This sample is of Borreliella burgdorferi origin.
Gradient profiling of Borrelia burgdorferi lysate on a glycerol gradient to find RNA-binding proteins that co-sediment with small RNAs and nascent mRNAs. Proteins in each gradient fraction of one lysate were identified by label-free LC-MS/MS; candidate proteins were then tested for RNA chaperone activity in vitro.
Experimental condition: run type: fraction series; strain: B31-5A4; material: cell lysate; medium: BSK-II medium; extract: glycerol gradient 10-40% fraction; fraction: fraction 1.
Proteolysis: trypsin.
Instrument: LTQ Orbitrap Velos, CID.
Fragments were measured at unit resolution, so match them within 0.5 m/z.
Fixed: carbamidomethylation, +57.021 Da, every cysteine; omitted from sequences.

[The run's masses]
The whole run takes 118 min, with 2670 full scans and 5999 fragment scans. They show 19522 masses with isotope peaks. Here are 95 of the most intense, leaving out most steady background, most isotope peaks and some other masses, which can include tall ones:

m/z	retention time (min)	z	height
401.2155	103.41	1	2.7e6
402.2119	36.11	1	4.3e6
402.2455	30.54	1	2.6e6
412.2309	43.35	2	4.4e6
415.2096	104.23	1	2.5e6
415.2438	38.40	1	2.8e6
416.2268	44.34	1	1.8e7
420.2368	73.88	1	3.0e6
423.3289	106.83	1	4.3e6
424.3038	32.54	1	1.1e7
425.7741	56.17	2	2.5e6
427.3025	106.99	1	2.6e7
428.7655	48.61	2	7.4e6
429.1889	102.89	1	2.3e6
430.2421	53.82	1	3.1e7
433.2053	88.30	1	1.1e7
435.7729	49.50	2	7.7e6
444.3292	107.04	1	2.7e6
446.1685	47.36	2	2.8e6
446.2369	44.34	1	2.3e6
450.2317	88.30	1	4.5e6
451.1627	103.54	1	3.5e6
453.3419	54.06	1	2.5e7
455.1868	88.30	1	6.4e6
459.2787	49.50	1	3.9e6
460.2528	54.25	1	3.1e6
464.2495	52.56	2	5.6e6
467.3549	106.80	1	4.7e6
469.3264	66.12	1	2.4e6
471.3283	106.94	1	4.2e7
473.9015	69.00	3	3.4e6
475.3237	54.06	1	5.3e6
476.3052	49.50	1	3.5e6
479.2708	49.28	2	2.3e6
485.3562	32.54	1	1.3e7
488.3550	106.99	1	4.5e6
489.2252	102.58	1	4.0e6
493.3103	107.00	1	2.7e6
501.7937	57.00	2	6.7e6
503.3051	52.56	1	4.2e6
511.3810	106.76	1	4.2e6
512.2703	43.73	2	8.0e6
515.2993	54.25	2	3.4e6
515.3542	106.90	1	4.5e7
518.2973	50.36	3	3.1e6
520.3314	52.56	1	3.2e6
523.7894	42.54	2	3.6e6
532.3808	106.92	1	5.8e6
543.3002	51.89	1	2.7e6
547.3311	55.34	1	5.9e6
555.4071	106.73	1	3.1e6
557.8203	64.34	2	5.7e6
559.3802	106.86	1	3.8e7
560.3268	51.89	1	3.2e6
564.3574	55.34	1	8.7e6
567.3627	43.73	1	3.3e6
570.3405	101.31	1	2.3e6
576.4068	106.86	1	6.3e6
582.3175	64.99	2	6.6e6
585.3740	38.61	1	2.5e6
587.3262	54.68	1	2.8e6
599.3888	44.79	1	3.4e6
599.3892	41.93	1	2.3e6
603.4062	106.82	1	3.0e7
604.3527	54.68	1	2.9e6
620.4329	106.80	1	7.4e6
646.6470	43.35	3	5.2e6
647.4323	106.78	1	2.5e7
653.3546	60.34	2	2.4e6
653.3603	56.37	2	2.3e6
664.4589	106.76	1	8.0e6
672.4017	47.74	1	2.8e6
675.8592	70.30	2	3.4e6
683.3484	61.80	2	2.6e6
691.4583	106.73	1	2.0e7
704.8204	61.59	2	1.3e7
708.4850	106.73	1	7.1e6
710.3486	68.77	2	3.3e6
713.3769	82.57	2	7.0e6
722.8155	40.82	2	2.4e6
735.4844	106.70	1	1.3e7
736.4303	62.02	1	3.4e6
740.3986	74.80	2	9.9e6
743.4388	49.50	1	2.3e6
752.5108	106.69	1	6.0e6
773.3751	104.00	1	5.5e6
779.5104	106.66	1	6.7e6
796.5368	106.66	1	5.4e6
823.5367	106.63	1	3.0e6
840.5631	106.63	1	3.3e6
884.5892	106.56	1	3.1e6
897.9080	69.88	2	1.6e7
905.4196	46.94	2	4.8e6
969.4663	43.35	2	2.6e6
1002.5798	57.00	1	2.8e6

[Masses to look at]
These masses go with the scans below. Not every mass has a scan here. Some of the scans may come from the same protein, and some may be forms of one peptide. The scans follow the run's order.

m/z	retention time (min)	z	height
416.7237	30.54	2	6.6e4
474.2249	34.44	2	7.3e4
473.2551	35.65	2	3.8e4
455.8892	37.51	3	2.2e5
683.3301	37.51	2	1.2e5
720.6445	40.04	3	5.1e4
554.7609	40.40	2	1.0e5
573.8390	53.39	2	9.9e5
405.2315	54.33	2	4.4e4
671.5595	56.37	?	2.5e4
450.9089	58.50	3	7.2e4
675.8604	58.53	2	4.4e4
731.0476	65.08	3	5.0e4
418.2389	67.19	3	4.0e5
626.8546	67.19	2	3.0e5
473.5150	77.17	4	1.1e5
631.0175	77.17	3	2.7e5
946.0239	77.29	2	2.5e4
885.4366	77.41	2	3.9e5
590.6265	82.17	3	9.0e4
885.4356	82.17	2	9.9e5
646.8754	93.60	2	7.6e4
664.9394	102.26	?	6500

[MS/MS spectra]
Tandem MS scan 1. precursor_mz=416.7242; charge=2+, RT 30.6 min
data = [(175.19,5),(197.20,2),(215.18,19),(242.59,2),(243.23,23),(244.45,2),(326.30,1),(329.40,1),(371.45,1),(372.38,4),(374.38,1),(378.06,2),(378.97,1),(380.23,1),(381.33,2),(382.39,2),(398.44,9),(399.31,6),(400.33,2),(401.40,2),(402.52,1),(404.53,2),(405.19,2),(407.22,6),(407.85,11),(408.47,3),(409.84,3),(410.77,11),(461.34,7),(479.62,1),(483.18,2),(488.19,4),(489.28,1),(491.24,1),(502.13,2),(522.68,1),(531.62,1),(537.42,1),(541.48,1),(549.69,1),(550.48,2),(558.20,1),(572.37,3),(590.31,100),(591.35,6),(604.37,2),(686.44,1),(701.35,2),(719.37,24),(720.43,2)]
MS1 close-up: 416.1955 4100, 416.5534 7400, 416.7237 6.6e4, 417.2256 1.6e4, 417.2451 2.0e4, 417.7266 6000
Assigned peaks: y5 at 590.31, y6 at 719.37, b2 at 243.23, a2 at 215.18, precursor-H2O++ at 407.85, y4 at 461.34, y5 isotope at 591.35, b3 at 372.38, y5-H2O at 572.37, y6 isotope at 720.43
Sequences that fit: {"IEESVQK": "95%"}
Source protein: Putative outer membrane protein BBA03 (BB_A03, Q44849)

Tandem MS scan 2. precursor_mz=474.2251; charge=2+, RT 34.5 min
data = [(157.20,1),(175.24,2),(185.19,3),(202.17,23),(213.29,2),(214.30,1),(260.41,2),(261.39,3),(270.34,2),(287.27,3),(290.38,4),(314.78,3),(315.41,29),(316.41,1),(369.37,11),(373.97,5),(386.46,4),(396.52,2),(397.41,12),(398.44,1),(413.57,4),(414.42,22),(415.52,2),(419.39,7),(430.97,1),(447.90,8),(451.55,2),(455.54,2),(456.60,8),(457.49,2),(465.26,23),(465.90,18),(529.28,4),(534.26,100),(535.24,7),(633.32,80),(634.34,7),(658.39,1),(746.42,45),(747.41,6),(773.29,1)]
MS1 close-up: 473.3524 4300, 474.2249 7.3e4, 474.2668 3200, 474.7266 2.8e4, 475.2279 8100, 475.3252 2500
Assigned peaks: y4 at 534.26, y5 at 633.32, y6 at 746.42, b3 at 315.41, b2 at 202.17, precursor-H2O++ at 465.26, b4 at 414.42, b4-NH3 at 397.41, y3 at 419.39, y4 isotope at 535.24, y5 isotope at 634.34, y6 isotope at 747.41, y6++ at 373.97, y2 at 290.38, b5 at 529.28, b2-NH3 at 185.19, a3 at 287.27, y1 at 175.24, b4 isotope at 415.52, b6 at 658.39, b4-NH3 isotope at 398.44
Sequences that fit: {"SNLVDEDR": "99%"}
Source protein: Putative outer membrane protein BBA03 (BB_A03, Q44849)

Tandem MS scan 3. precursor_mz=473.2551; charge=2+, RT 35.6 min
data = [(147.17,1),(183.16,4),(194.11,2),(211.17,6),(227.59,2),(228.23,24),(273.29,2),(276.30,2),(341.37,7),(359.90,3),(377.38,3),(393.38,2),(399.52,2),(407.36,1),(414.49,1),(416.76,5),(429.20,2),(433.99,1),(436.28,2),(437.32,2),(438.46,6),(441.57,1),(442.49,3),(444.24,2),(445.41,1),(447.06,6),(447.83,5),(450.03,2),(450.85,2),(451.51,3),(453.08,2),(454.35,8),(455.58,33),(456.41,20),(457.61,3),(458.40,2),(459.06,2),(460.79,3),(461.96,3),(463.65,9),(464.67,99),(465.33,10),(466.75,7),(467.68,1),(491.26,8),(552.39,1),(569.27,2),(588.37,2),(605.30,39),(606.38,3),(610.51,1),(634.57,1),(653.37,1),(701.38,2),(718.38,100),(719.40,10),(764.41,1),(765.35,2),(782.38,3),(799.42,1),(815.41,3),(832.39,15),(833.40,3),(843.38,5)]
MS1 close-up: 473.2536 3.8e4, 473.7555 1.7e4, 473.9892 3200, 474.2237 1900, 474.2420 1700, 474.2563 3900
Assigned peaks: y6 at 718.38, precursor-H2O++ at 464.67, y5 at 605.30, b2 at 228.23, y7 at 832.39, y6 isotope at 719.40, y4 at 491.26, b3 at 341.37, b2-NH3 at 211.17, y7++ at 416.76, y5 isotope at 606.38, y7-NH3 at 815.41, b7-NH3 at 782.38, y6++ at 359.90, y7 isotope at 833.40, b4-H2O at 437.32, y2 at 276.30
Sequences that fit: {"LNLNNTEK": "99%"}
Source protein: Putative outer membrane protein BBA03 (BB_A03, Q44849)

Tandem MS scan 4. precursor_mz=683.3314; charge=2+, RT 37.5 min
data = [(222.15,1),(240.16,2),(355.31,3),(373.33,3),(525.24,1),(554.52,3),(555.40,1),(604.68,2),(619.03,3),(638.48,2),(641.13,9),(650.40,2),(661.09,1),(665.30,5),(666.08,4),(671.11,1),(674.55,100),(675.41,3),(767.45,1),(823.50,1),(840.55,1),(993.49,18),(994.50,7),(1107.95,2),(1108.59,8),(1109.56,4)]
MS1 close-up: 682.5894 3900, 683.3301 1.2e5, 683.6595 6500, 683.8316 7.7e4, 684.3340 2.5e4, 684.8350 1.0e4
Assigned peaks: precursor-H2O++ at 674.55, y8 at 993.49, y9 at 1108.59, y8 isotope at 994.50, y9 isotope at 1109.56, b3-H2O at 355.31, y10++ at 619.03, b3 at 373.33, y5 at 638.48, b2-H2O at 240.16, y4 at 525.24, b7-H2O at 823.50
Sequences that fit: {"EKDPEELNTYK": "99%"}
Source protein: Putative outer membrane protein BBA03 (BB_A03, Q44849)

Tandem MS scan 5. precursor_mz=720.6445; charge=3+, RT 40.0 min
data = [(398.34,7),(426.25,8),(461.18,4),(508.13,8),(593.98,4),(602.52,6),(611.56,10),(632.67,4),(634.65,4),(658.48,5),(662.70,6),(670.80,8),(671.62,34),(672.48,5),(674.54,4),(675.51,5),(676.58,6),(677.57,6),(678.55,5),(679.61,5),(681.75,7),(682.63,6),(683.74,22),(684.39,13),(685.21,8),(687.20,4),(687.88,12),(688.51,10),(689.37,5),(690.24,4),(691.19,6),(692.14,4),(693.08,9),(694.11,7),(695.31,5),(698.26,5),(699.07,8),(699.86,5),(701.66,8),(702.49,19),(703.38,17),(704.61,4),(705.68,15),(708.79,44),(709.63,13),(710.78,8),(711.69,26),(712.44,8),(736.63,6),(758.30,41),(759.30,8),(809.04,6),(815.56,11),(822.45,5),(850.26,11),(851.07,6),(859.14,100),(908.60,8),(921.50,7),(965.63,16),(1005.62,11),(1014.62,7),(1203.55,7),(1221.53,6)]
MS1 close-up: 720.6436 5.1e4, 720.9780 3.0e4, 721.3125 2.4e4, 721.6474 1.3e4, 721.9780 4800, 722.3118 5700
Assigned peaks: y14++ at 859.14, y6 at 758.30, y5 or y17-H2O+++ at 671.62, y16++ at 965.63, b17-H2O++ at 1005.62, y14-NH3++ or y14-H2O++ at 850.26, y13++ at 815.56, y4 at 508.13, y6 isotope at 759.30, b4-H2O at 426.25, b17++ at 1014.62, y7 at 921.50, b11-H2O at 1221.53
Sequences that fit: {"ETNVSDSYNKTYSYCKSN": "99%"}
Source protein: Uncharacterized lipoprotein BBF20 (BB_F20, O51025)

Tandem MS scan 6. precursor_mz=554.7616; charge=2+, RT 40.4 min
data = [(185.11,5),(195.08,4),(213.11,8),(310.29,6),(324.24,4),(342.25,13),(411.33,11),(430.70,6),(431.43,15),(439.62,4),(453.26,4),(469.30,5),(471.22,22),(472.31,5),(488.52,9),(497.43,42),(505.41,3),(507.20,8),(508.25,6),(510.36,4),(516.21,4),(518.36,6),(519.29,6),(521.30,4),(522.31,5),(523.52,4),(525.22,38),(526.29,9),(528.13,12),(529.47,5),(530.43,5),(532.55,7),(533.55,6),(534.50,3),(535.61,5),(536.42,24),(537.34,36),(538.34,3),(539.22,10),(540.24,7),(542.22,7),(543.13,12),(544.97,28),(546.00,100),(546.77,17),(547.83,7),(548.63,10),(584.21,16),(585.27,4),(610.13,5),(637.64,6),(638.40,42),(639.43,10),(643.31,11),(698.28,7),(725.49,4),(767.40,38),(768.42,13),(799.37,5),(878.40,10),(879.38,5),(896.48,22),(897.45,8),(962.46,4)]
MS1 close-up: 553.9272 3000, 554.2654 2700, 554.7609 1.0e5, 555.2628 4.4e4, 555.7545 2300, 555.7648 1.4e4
Assigned peaks: precursor-H2O++ at 546.00, y8++ at 497.43, y5 at 638.40, y6 at 767.40, y4 at 525.22, y7 at 896.48, b4 at 471.22, b5 at 584.21, b3 at 342.25, y6 isotope at 768.42, y3 at 411.33, y5 isotope at 639.43, y7-H2O at 878.40, y8-H2O++ at 488.52, y4 isotope at 526.29, y4-H2O at 507.20, y7 isotope at 897.45, b2 at 213.11, b6 at 698.28, y2 at 310.29, b7 at 799.37, a2 at 185.11, b4 isotope at 472.31, b8 at 962.46, b2-H2O at 195.08, b3-H2O at 324.24, b5 isotope at 585.27, b4-H2O at 453.26
Sequences that fit: {"DPEELNTYK": "99%"}
Source protein: Putative outer membrane protein BBA03 (BB_A03, Q44849)

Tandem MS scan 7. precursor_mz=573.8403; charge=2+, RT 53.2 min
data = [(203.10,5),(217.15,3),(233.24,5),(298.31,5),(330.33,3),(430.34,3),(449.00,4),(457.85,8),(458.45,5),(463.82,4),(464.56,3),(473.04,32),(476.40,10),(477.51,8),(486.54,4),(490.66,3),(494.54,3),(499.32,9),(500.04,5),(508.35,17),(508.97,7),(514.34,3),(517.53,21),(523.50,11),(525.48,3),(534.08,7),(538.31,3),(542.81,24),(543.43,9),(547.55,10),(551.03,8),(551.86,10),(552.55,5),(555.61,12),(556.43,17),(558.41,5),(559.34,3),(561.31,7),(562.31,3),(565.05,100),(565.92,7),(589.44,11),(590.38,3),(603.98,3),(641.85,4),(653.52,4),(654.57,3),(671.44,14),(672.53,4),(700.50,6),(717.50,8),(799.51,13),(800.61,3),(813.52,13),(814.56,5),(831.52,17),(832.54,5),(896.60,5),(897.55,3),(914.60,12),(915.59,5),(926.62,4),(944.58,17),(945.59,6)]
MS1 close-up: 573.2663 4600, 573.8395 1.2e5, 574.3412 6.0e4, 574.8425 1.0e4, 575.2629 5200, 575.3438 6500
Assigned peaks: precursor-H2O++ at 565.05, y8++ at 473.04, y7 at 831.52, b9++ at 508.35, y8 at 944.58, b6 at 671.44, y7-H2O at 813.52, b7 at 799.51, b8 at 914.60, y9++ at 523.50, y5 at 589.44, y4 at 476.40, b8++ at 457.85, y6 at 717.50, y8 isotope at 945.59, y6-NH3 at 700.50, b3-H2O at 298.31, b8-H2O at 896.60, b5 at 558.41, y7 isotope at 832.54, y2 at 233.24, b2 at 203.10, b8 isotope at 915.59, b6 isotope at 672.53, y8-H2O at 926.62, b6-H2O at 653.52, b7 isotope at 800.61, y5 isotope at 590.38, b4 at 430.34
Sequences that fit: {"TTLNKLKDTI": "99%"}
Source protein: Putative outer membrane protein BBA03 (BB_A03, Q44849)

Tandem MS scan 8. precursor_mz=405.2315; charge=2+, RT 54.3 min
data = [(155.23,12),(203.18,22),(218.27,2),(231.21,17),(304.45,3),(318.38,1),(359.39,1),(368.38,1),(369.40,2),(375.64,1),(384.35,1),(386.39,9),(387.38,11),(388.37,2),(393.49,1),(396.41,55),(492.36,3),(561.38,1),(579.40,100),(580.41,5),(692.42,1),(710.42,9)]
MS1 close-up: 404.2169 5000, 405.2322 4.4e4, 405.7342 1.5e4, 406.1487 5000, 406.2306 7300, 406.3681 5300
Assigned peaks: y5 at 579.40, precursor-H2O++ at 396.41, a2 at 203.18, b2 at 231.21, y6 at 710.42, y5 isotope at 580.41, y4 at 492.36
Sequences that fit: {"VMSVFVK": "98%"}
Source protein: CheY (cheY, Q45052)

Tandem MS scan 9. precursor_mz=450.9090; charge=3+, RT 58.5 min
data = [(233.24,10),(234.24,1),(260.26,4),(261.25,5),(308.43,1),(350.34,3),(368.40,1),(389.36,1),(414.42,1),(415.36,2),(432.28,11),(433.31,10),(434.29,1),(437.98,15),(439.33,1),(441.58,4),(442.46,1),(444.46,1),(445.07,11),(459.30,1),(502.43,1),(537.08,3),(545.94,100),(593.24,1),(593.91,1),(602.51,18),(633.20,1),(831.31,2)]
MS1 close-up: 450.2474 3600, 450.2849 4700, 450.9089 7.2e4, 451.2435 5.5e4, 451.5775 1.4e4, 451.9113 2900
Assigned peaks: y9++ at 545.94, y10++ at 602.51, y7++ at 437.98, precursor-H2O+++ at 445.07, a2 at 233.24, b2 at 261.25, y2 at 260.26
Sequences that fit: {"FLSELKEDEIK": "99%"}
Source protein: Putative outer membrane protein BBA03 (BB_A03, Q44849)

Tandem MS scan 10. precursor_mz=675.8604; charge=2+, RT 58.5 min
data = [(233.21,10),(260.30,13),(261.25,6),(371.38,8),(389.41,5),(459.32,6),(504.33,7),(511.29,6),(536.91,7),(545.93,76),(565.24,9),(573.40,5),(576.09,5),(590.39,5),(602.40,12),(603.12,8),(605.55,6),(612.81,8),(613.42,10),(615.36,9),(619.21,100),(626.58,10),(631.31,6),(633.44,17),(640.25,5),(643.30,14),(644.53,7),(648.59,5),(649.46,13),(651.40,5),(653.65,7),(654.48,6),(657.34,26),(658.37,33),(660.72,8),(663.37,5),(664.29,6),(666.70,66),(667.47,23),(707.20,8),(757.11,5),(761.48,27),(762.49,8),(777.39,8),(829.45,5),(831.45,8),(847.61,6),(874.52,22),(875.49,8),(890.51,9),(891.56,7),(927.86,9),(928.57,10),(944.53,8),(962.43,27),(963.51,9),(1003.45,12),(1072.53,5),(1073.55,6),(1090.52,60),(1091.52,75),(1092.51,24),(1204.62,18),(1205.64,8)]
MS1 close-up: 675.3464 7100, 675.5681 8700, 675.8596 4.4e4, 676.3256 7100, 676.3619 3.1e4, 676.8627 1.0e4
The same neutral mass as scan 9, at another charge and at about the same time. Recurring here: that scan's y2, y9++ and y10++.
Assigned peaks: y9++ at 545.93, b9 at 1091.52, precursor-H2O++ at 666.70, y9 at 1090.52, y6 at 761.48, b8 at 962.43, b9 isotope at 1092.51, y7 at 874.52, b10 at 1204.62, y5 at 633.44, y2 at 260.30, y8 at 1003.45, y10++ at 602.40, a2 at 233.21, b8 isotope at 963.51, y5-H2O at 615.36, y7 isotope at 875.49, b8-H2O at 944.53, y6 isotope at 762.49, b10 isotope at 1205.64, y3-H2O at 371.38, y4 at 504.33, b4-H2O at 459.32, b7 at 847.61, y3 at 389.41, b7-H2O at 829.45, y9-H2O at 1072.53, b5 at 590.39
Sequences that fit: {"FLSELKEDEIK": "99%"}
Source protein: Putative outer membrane protein BBA03 (BB_A03, Q44849)

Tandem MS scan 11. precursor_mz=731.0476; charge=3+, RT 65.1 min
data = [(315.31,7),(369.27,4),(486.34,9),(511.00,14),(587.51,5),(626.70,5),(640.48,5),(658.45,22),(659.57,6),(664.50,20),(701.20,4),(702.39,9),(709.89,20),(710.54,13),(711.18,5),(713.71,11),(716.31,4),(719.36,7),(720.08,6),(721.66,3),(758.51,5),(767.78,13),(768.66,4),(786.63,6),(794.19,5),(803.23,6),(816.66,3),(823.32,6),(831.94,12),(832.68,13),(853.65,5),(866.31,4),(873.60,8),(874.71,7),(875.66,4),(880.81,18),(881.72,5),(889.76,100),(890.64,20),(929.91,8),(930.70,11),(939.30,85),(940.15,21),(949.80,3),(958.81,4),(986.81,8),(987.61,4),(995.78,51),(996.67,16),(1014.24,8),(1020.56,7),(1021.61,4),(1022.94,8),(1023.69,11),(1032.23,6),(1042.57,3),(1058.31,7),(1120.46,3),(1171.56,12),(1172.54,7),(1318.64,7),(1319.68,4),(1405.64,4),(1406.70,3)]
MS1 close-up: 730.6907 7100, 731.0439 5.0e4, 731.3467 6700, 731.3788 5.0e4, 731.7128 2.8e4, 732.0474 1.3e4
Assigned peaks: y15++ at 889.76, y16++ at 939.30, y17++ at 995.78, y6 at 658.45, y12++ at 709.89, y17+++ at 664.50, y9++ at 511.00, y13++ or b13++ at 767.78, b10 at 1171.56, y14++ at 831.94, y18+++ at 702.39, y4 at 486.34, y8 at 873.60, b3 at 315.31, y9 at 1020.56, b11 at 1318.64, b10 isotope at 1172.54, y6 isotope at 659.57, y7 at 786.63, b15++ at 853.65, b12 at 1405.64, b11 isotope at 1319.68, b17++ at 958.81, y9 isotope at 1021.61, b9 at 1042.57, b12 isotope at 1406.70
Sequences that fit: {"SNLVDEDRIEFSKATPLEK": "99%"}
Source protein: Putative outer membrane protein BBA03 (BB_A03, Q44849)

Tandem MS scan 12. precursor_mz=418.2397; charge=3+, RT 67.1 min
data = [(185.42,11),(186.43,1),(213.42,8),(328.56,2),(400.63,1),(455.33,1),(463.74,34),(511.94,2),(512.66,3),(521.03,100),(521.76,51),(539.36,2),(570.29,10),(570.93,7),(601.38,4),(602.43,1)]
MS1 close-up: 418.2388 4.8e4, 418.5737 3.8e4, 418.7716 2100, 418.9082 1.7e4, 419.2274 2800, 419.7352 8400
Assigned peaks: y9++ at 521.03, y8++ at 463.74, a2 at 185.42, y10++ at 570.29, b2 at 213.42, y5 at 601.38, b3 at 328.56, y9-H2O++ at 511.94, b5 at 539.36, y5 isotope at 602.43
Sequences that fit: {"LVDPNIGLHFK": "99%"}
Source protein: Putative outer membrane protein BBA03 (BB_A03, Q44849)

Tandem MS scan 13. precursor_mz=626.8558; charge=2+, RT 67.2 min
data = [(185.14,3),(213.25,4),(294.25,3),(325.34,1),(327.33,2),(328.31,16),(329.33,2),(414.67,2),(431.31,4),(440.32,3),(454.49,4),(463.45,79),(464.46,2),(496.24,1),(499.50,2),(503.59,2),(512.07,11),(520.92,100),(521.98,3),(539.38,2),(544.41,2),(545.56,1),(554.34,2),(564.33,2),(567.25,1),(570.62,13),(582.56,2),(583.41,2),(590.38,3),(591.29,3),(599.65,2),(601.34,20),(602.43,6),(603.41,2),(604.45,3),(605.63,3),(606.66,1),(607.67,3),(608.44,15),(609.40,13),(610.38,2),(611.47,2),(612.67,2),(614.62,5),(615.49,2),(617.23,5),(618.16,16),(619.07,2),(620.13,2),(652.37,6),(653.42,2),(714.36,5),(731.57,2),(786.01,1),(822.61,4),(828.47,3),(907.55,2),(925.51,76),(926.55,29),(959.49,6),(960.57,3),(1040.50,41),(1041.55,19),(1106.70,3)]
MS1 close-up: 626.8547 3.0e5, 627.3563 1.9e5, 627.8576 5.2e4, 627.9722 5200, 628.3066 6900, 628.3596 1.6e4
The same neutral mass as scan 12, at another charge and at about the same time. The peaks in common include scan 12's b2, b3, y5, y8++, y9++ and y10++.
Assigned peaks: y9++ at 520.92, y8++ at 463.45, y8 at 925.51, y9 at 1040.50, y8 isotope at 926.55, y5 at 601.34, y9 isotope at 1041.55, precursor-H2O++ at 618.16, b3 at 328.31, y10++ at 570.62, y9-H2O++ at 512.07, b9 at 959.49, y5 isotope at 602.43, b6 at 652.37, y6 at 714.36, y3 at 431.31, b2 at 213.25, b8 at 822.61, y2 at 294.25, a2 at 185.14, b10 at 1106.70, b9 isotope at 960.57, y7 at 828.47, y4 at 544.41, b6 isotope at 653.42, y8-H2O at 907.55
Sequences that fit: {"LVDPNIGLHFK": "99%"}
Source protein: Putative outer membrane protein BBA03 (BB_A03, Q44849)

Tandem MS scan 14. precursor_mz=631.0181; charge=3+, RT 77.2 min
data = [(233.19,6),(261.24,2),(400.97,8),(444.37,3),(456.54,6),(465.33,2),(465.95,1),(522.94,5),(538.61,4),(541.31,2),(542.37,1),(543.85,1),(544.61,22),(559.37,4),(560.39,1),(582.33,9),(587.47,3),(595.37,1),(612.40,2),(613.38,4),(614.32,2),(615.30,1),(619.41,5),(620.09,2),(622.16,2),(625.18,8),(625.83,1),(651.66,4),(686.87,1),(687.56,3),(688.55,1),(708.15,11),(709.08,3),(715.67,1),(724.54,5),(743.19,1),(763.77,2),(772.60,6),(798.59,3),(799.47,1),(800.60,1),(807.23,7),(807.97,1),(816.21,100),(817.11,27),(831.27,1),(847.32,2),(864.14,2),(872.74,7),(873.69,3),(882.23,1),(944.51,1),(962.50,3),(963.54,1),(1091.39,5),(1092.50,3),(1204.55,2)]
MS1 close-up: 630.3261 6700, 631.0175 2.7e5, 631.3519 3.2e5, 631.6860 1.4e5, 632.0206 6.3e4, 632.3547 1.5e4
Against scan 10, this peptide measures about 540.33 Da heavier. Recurring here: that scan's b8 and b9. Moved by the same mass, divided by the ion's charge: scan 10's y9++ to 816.21 (y14++ here), y10++ to 872.74 (y15++ here).
Assigned peaks: y14++ at 816.21, y14+++ at 544.61, y12++ at 708.15, y15+++ or b15+++ at 582.33, y7++ at 400.97, precursor-H2O+++ at 625.18, y15++ at 872.74, a2 at 233.19, y9++ at 522.94, b9 at 1091.39, b12++ at 724.54, y11++ at 651.66, y5 at 559.37, y6 at 687.56, y4 at 444.37, y10++ at 587.47, b9 isotope at 1092.50, b8 at 962.50, b2 at 261.24, b8 isotope at 963.54, y6 isotope at 688.55, y5 isotope at 560.39
Sequences that fit: {"FLSELKEDEIKDLLAK": "99%"}
Source protein: Putative outer membrane protein BBA03 (BB_A03, Q44849)

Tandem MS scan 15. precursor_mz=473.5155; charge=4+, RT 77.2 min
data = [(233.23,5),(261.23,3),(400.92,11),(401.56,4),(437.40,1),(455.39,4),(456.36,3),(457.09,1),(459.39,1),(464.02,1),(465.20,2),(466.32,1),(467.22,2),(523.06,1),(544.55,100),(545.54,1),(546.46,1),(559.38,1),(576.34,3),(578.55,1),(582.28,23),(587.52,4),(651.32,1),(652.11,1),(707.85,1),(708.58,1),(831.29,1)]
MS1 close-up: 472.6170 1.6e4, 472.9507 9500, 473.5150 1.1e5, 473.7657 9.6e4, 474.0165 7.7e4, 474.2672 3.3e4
Same neutral mass as scan 14, at another charge and at about the same time. Recurring here: that scan's b2, y7++, y10++ and y14+++.
Assigned peaks: y14+++ at 544.55, y15+++ or b15+++ at 582.28, y7++ at 400.92, a2 at 233.23, y10++ at 587.52, b2 at 261.23
Sequences that fit: {"FLSELKEDEIKDLLAK": "99%"}
Source protein: Putative outer membrane protein BBA03 (BB_A03, Q44849)

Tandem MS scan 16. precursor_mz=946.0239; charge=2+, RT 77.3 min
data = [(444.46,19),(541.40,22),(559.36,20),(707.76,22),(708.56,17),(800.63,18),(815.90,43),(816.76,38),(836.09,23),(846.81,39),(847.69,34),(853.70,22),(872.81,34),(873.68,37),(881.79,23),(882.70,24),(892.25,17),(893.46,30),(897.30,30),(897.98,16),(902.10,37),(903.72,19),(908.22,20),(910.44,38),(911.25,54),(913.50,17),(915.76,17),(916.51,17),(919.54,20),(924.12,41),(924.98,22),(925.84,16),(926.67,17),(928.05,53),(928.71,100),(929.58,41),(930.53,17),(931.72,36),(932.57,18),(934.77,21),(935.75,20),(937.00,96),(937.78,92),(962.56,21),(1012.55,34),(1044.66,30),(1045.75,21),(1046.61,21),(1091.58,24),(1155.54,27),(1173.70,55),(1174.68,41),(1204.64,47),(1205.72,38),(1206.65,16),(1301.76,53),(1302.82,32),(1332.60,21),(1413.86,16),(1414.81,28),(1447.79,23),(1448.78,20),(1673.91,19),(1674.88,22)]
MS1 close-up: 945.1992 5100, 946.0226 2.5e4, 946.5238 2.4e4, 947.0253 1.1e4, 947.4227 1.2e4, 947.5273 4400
Same neutral mass as scan 14, in a different charge state and at about the same time. Recurring here: that scan's b8, b9, y4, y5, y14++ and y15++.
Assigned peaks: precursor-H2O++ at 937.00, y10 at 1173.70, y11 at 1301.76, b10 at 1204.64, y14++ at 815.90, y10 isotope at 1174.68, y8 at 929.58, b10 isotope at 1205.72, y15++ at 872.81, y11 isotope at 1302.82, y9 at 1044.66, y12 at 1414.81, b9 at 1091.58, b12 at 1447.79, b14 isotope at 1674.88, y5-H2O at 541.40, b8 at 962.56, y9 isotope at 1045.75, b11 at 1332.60, b12 isotope at 1448.78, y5 at 559.36, y4 at 444.46, b14 at 1673.91, y7 at 800.63, y8 isotope at 930.53
Sequences that fit: {"FLSELKEDEIKDLLAK": "99%"}
Source protein: Putative outer membrane protein BBA03 (BB_A03, Q44849)

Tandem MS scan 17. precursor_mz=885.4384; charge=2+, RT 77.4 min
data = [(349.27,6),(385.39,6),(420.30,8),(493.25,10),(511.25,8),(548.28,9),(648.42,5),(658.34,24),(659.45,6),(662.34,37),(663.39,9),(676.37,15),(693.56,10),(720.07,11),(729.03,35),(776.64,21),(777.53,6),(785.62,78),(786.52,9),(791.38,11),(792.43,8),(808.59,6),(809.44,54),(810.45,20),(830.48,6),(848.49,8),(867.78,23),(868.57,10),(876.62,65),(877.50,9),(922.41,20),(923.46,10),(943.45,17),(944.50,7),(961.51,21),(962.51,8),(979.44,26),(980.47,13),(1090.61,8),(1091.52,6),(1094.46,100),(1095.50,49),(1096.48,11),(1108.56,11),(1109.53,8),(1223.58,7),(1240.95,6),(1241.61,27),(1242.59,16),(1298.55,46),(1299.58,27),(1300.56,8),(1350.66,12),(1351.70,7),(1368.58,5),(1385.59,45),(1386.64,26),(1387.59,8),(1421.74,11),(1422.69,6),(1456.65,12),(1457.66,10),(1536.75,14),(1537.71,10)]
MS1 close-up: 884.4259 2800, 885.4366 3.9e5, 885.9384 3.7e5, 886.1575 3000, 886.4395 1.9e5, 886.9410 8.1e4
Assigned peaks: y10 at 1094.46, y15++ at 785.62, precursor-H2O++ at 876.62, y7 at 809.44, y10 isotope at 1095.50, y12 at 1298.55, y13 at 1385.59, y6 at 662.34, y14++ at 729.03, y12 isotope at 1299.58, y11 at 1241.61, y9 at 979.44, y13 isotope at 1386.64, b7-H2O at 658.34, b10 at 961.51, y8 at 922.41, y7 isotope at 810.45, b10-H2O at 943.45, y11 isotope at 1242.59, b7 at 676.37, b15 at 1536.75, y9 isotope at 980.47, y14 at 1456.65, b13 at 1350.66, b14 at 1421.74, b11 at 1108.56, b8 at 791.38, y13++ at 693.56, y14 isotope at 1457.66, b15 isotope at 1537.71, y8 isotope at 923.46, y6 isotope at 663.39, y5 at 548.28, b11 isotope at 1109.53, b10 isotope at 962.51, b6-H2O at 511.25, y4 at 420.30, b11-H2O at 1090.61, b9 at 848.49, y11-H2O at 1223.58, b13 isotope at 1351.70, b7-H2O isotope at 659.45, b9-H2O at 830.48, y3 at 349.27, b11-H2O isotope at 1091.52, b14 isotope at 1422.69, b4 at 385.39, y13-NH3 at 1368.58, a7 at 648.42
Sequences that fit: {"SILASGFDGIFNQADSK": "99%"}
Source protein: Putative outer membrane protein BBA03 (BB_A03, Q44849)

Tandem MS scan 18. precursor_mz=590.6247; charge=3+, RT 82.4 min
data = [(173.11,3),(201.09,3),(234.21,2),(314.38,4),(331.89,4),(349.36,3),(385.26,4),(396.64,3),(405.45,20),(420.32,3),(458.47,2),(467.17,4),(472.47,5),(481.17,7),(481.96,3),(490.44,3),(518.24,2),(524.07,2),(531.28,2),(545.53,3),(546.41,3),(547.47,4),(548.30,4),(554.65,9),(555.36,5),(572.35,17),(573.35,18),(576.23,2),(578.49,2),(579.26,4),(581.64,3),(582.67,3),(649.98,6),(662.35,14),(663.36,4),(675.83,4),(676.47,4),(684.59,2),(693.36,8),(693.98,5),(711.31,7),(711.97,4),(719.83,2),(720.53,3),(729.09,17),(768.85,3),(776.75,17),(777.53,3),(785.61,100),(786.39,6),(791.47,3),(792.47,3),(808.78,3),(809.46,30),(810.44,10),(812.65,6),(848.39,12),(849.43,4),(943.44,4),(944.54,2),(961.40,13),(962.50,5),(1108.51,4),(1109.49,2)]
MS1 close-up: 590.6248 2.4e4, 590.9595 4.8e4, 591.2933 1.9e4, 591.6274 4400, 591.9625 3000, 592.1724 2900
The same neutral mass as scan 17, in a different charge state, but 5 min later. Shared peaks include that scan's y3, y4, y5, y6, y7, y13++, y14++ and y15++.
Assigned peaks: y15++ at 785.61, y7 at 809.46, y7++ at 405.45, y14++ at 729.09, y15-H2O++ or y15-NH3++ at 776.75, y6 at 662.35, b10 at 961.40, b9 at 848.39, y7 isotope at 810.44, b11++ at 554.65, y13++ at 693.36, y12++ at 649.98, b10 isotope at 962.50, y5 at 548.30, b4 at 385.26, b11 at 1108.51, b3 at 314.38, y6 isotope at 663.36, b9 isotope at 849.43, b7 at 676.47, b2 at 201.09, y4 at 420.32, a2 at 173.11, y3 at 349.36, y9++ at 490.44, y2 at 234.21, y5-NH3 at 531.28, b11 isotope at 1109.49
Sequences that fit: {"SILASGFDGIFNQADSK": "90%"}
Source protein: Putative outer membrane protein BBA03 (BB_A03, Q44849)

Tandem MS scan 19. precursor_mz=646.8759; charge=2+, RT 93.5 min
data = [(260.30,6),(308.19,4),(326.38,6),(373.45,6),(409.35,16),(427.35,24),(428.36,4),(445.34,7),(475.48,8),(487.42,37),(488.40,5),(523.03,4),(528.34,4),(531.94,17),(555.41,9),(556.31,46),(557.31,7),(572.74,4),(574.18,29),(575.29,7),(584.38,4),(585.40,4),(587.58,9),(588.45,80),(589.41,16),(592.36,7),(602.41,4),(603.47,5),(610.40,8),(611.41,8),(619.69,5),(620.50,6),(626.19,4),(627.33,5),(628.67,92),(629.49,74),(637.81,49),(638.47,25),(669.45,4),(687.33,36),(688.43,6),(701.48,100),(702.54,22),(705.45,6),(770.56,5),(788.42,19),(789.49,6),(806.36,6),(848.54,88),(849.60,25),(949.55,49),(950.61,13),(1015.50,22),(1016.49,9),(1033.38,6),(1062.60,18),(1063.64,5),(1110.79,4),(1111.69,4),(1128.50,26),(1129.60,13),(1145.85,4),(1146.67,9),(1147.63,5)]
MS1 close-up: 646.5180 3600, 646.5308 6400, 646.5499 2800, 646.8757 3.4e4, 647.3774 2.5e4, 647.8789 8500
Assigned peaks: y6 at 701.48, y7 at 848.54, y5 at 588.45, precursor-H2O++ at 637.81, y8 at 949.55, y4 at 487.42, b6-H2O at 687.33, y7 isotope at 849.60, b4-H2O at 427.35, b9-H2O at 1015.50, y6 isotope at 702.54, b7-H2O at 788.42, y9 at 1062.60, y9++ at 531.94, y5 isotope at 589.41, y8 isotope at 950.61, b10 at 1146.67, b9-H2O isotope at 1016.49, y8++ at 475.48, b5 at 592.36, b4 at 445.34, y2 at 260.30, b6-H2O isotope at 688.43, b6 at 705.45, y3 at 373.45, b7 at 806.36, b7-H2O isotope at 789.49, y4 isotope at 488.40, b10 isotope at 1147.63, y9 isotope at 1063.64, b4-H2O isotope at 428.36
Sequences that fit: {"ETLTFLTNLLK": "99%"}
Source protein: Putative outer membrane protein BBA03 (BB_A03, Q44849)

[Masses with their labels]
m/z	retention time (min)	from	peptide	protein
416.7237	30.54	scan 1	IEESVQK	BB_A03
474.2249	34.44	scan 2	SNLVDEDR	BB_A03
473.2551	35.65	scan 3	LNLNNTEK	BB_A03
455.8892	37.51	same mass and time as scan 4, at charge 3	EKDPEELNTYK	BB_A03
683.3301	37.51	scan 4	EKDPEELNTYK	BB_A03
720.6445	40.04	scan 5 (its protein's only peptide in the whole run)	ETNVSDSYNKTYSYCKSN	BB_F20 (rests on one peptide)
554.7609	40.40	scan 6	DPEELNTYK	BB_A03
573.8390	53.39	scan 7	TTLNKLKDTI	BB_A03
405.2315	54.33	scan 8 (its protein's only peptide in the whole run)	VMSVFVK	cheY (rests on one peptide)
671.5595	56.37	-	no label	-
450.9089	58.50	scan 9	FLSELKEDEIK	BB_A03
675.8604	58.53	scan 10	FLSELKEDEIK	BB_A03
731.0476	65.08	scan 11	SNLVDEDRIEFSKATPLEK	BB_A03
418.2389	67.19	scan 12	LVDPNIGLHFK	BB_A03
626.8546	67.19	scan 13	LVDPNIGLHFK	BB_A03
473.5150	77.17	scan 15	FLSELKEDEIKDLLAK	BB_A03
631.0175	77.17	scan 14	FLSELKEDEIKDLLAK	BB_A03
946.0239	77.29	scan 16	FLSELKEDEIKDLLAK	BB_A03
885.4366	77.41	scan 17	SILASGFDGIFNQADSK	BB_A03
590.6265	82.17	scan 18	SILASGFDGIFNQADSK	BB_A03
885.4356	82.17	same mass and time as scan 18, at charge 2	SILASGFDGIFNQADSK	BB_A03
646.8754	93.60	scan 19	ETLTFLTNLLK	BB_A03
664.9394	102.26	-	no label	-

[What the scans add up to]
- Scans 1, 2, 3, 4, 6, 7, 9, 10, 11, 12, 13, 14, 15, 16, 17, 18 and 19: 12 peptides of Putative outer membrane protein BBA03 (BB_A03, Q44849). These scans cover residues 38-56, 61-79, 82-92, 101-123 and 132-169 of its 169 residues.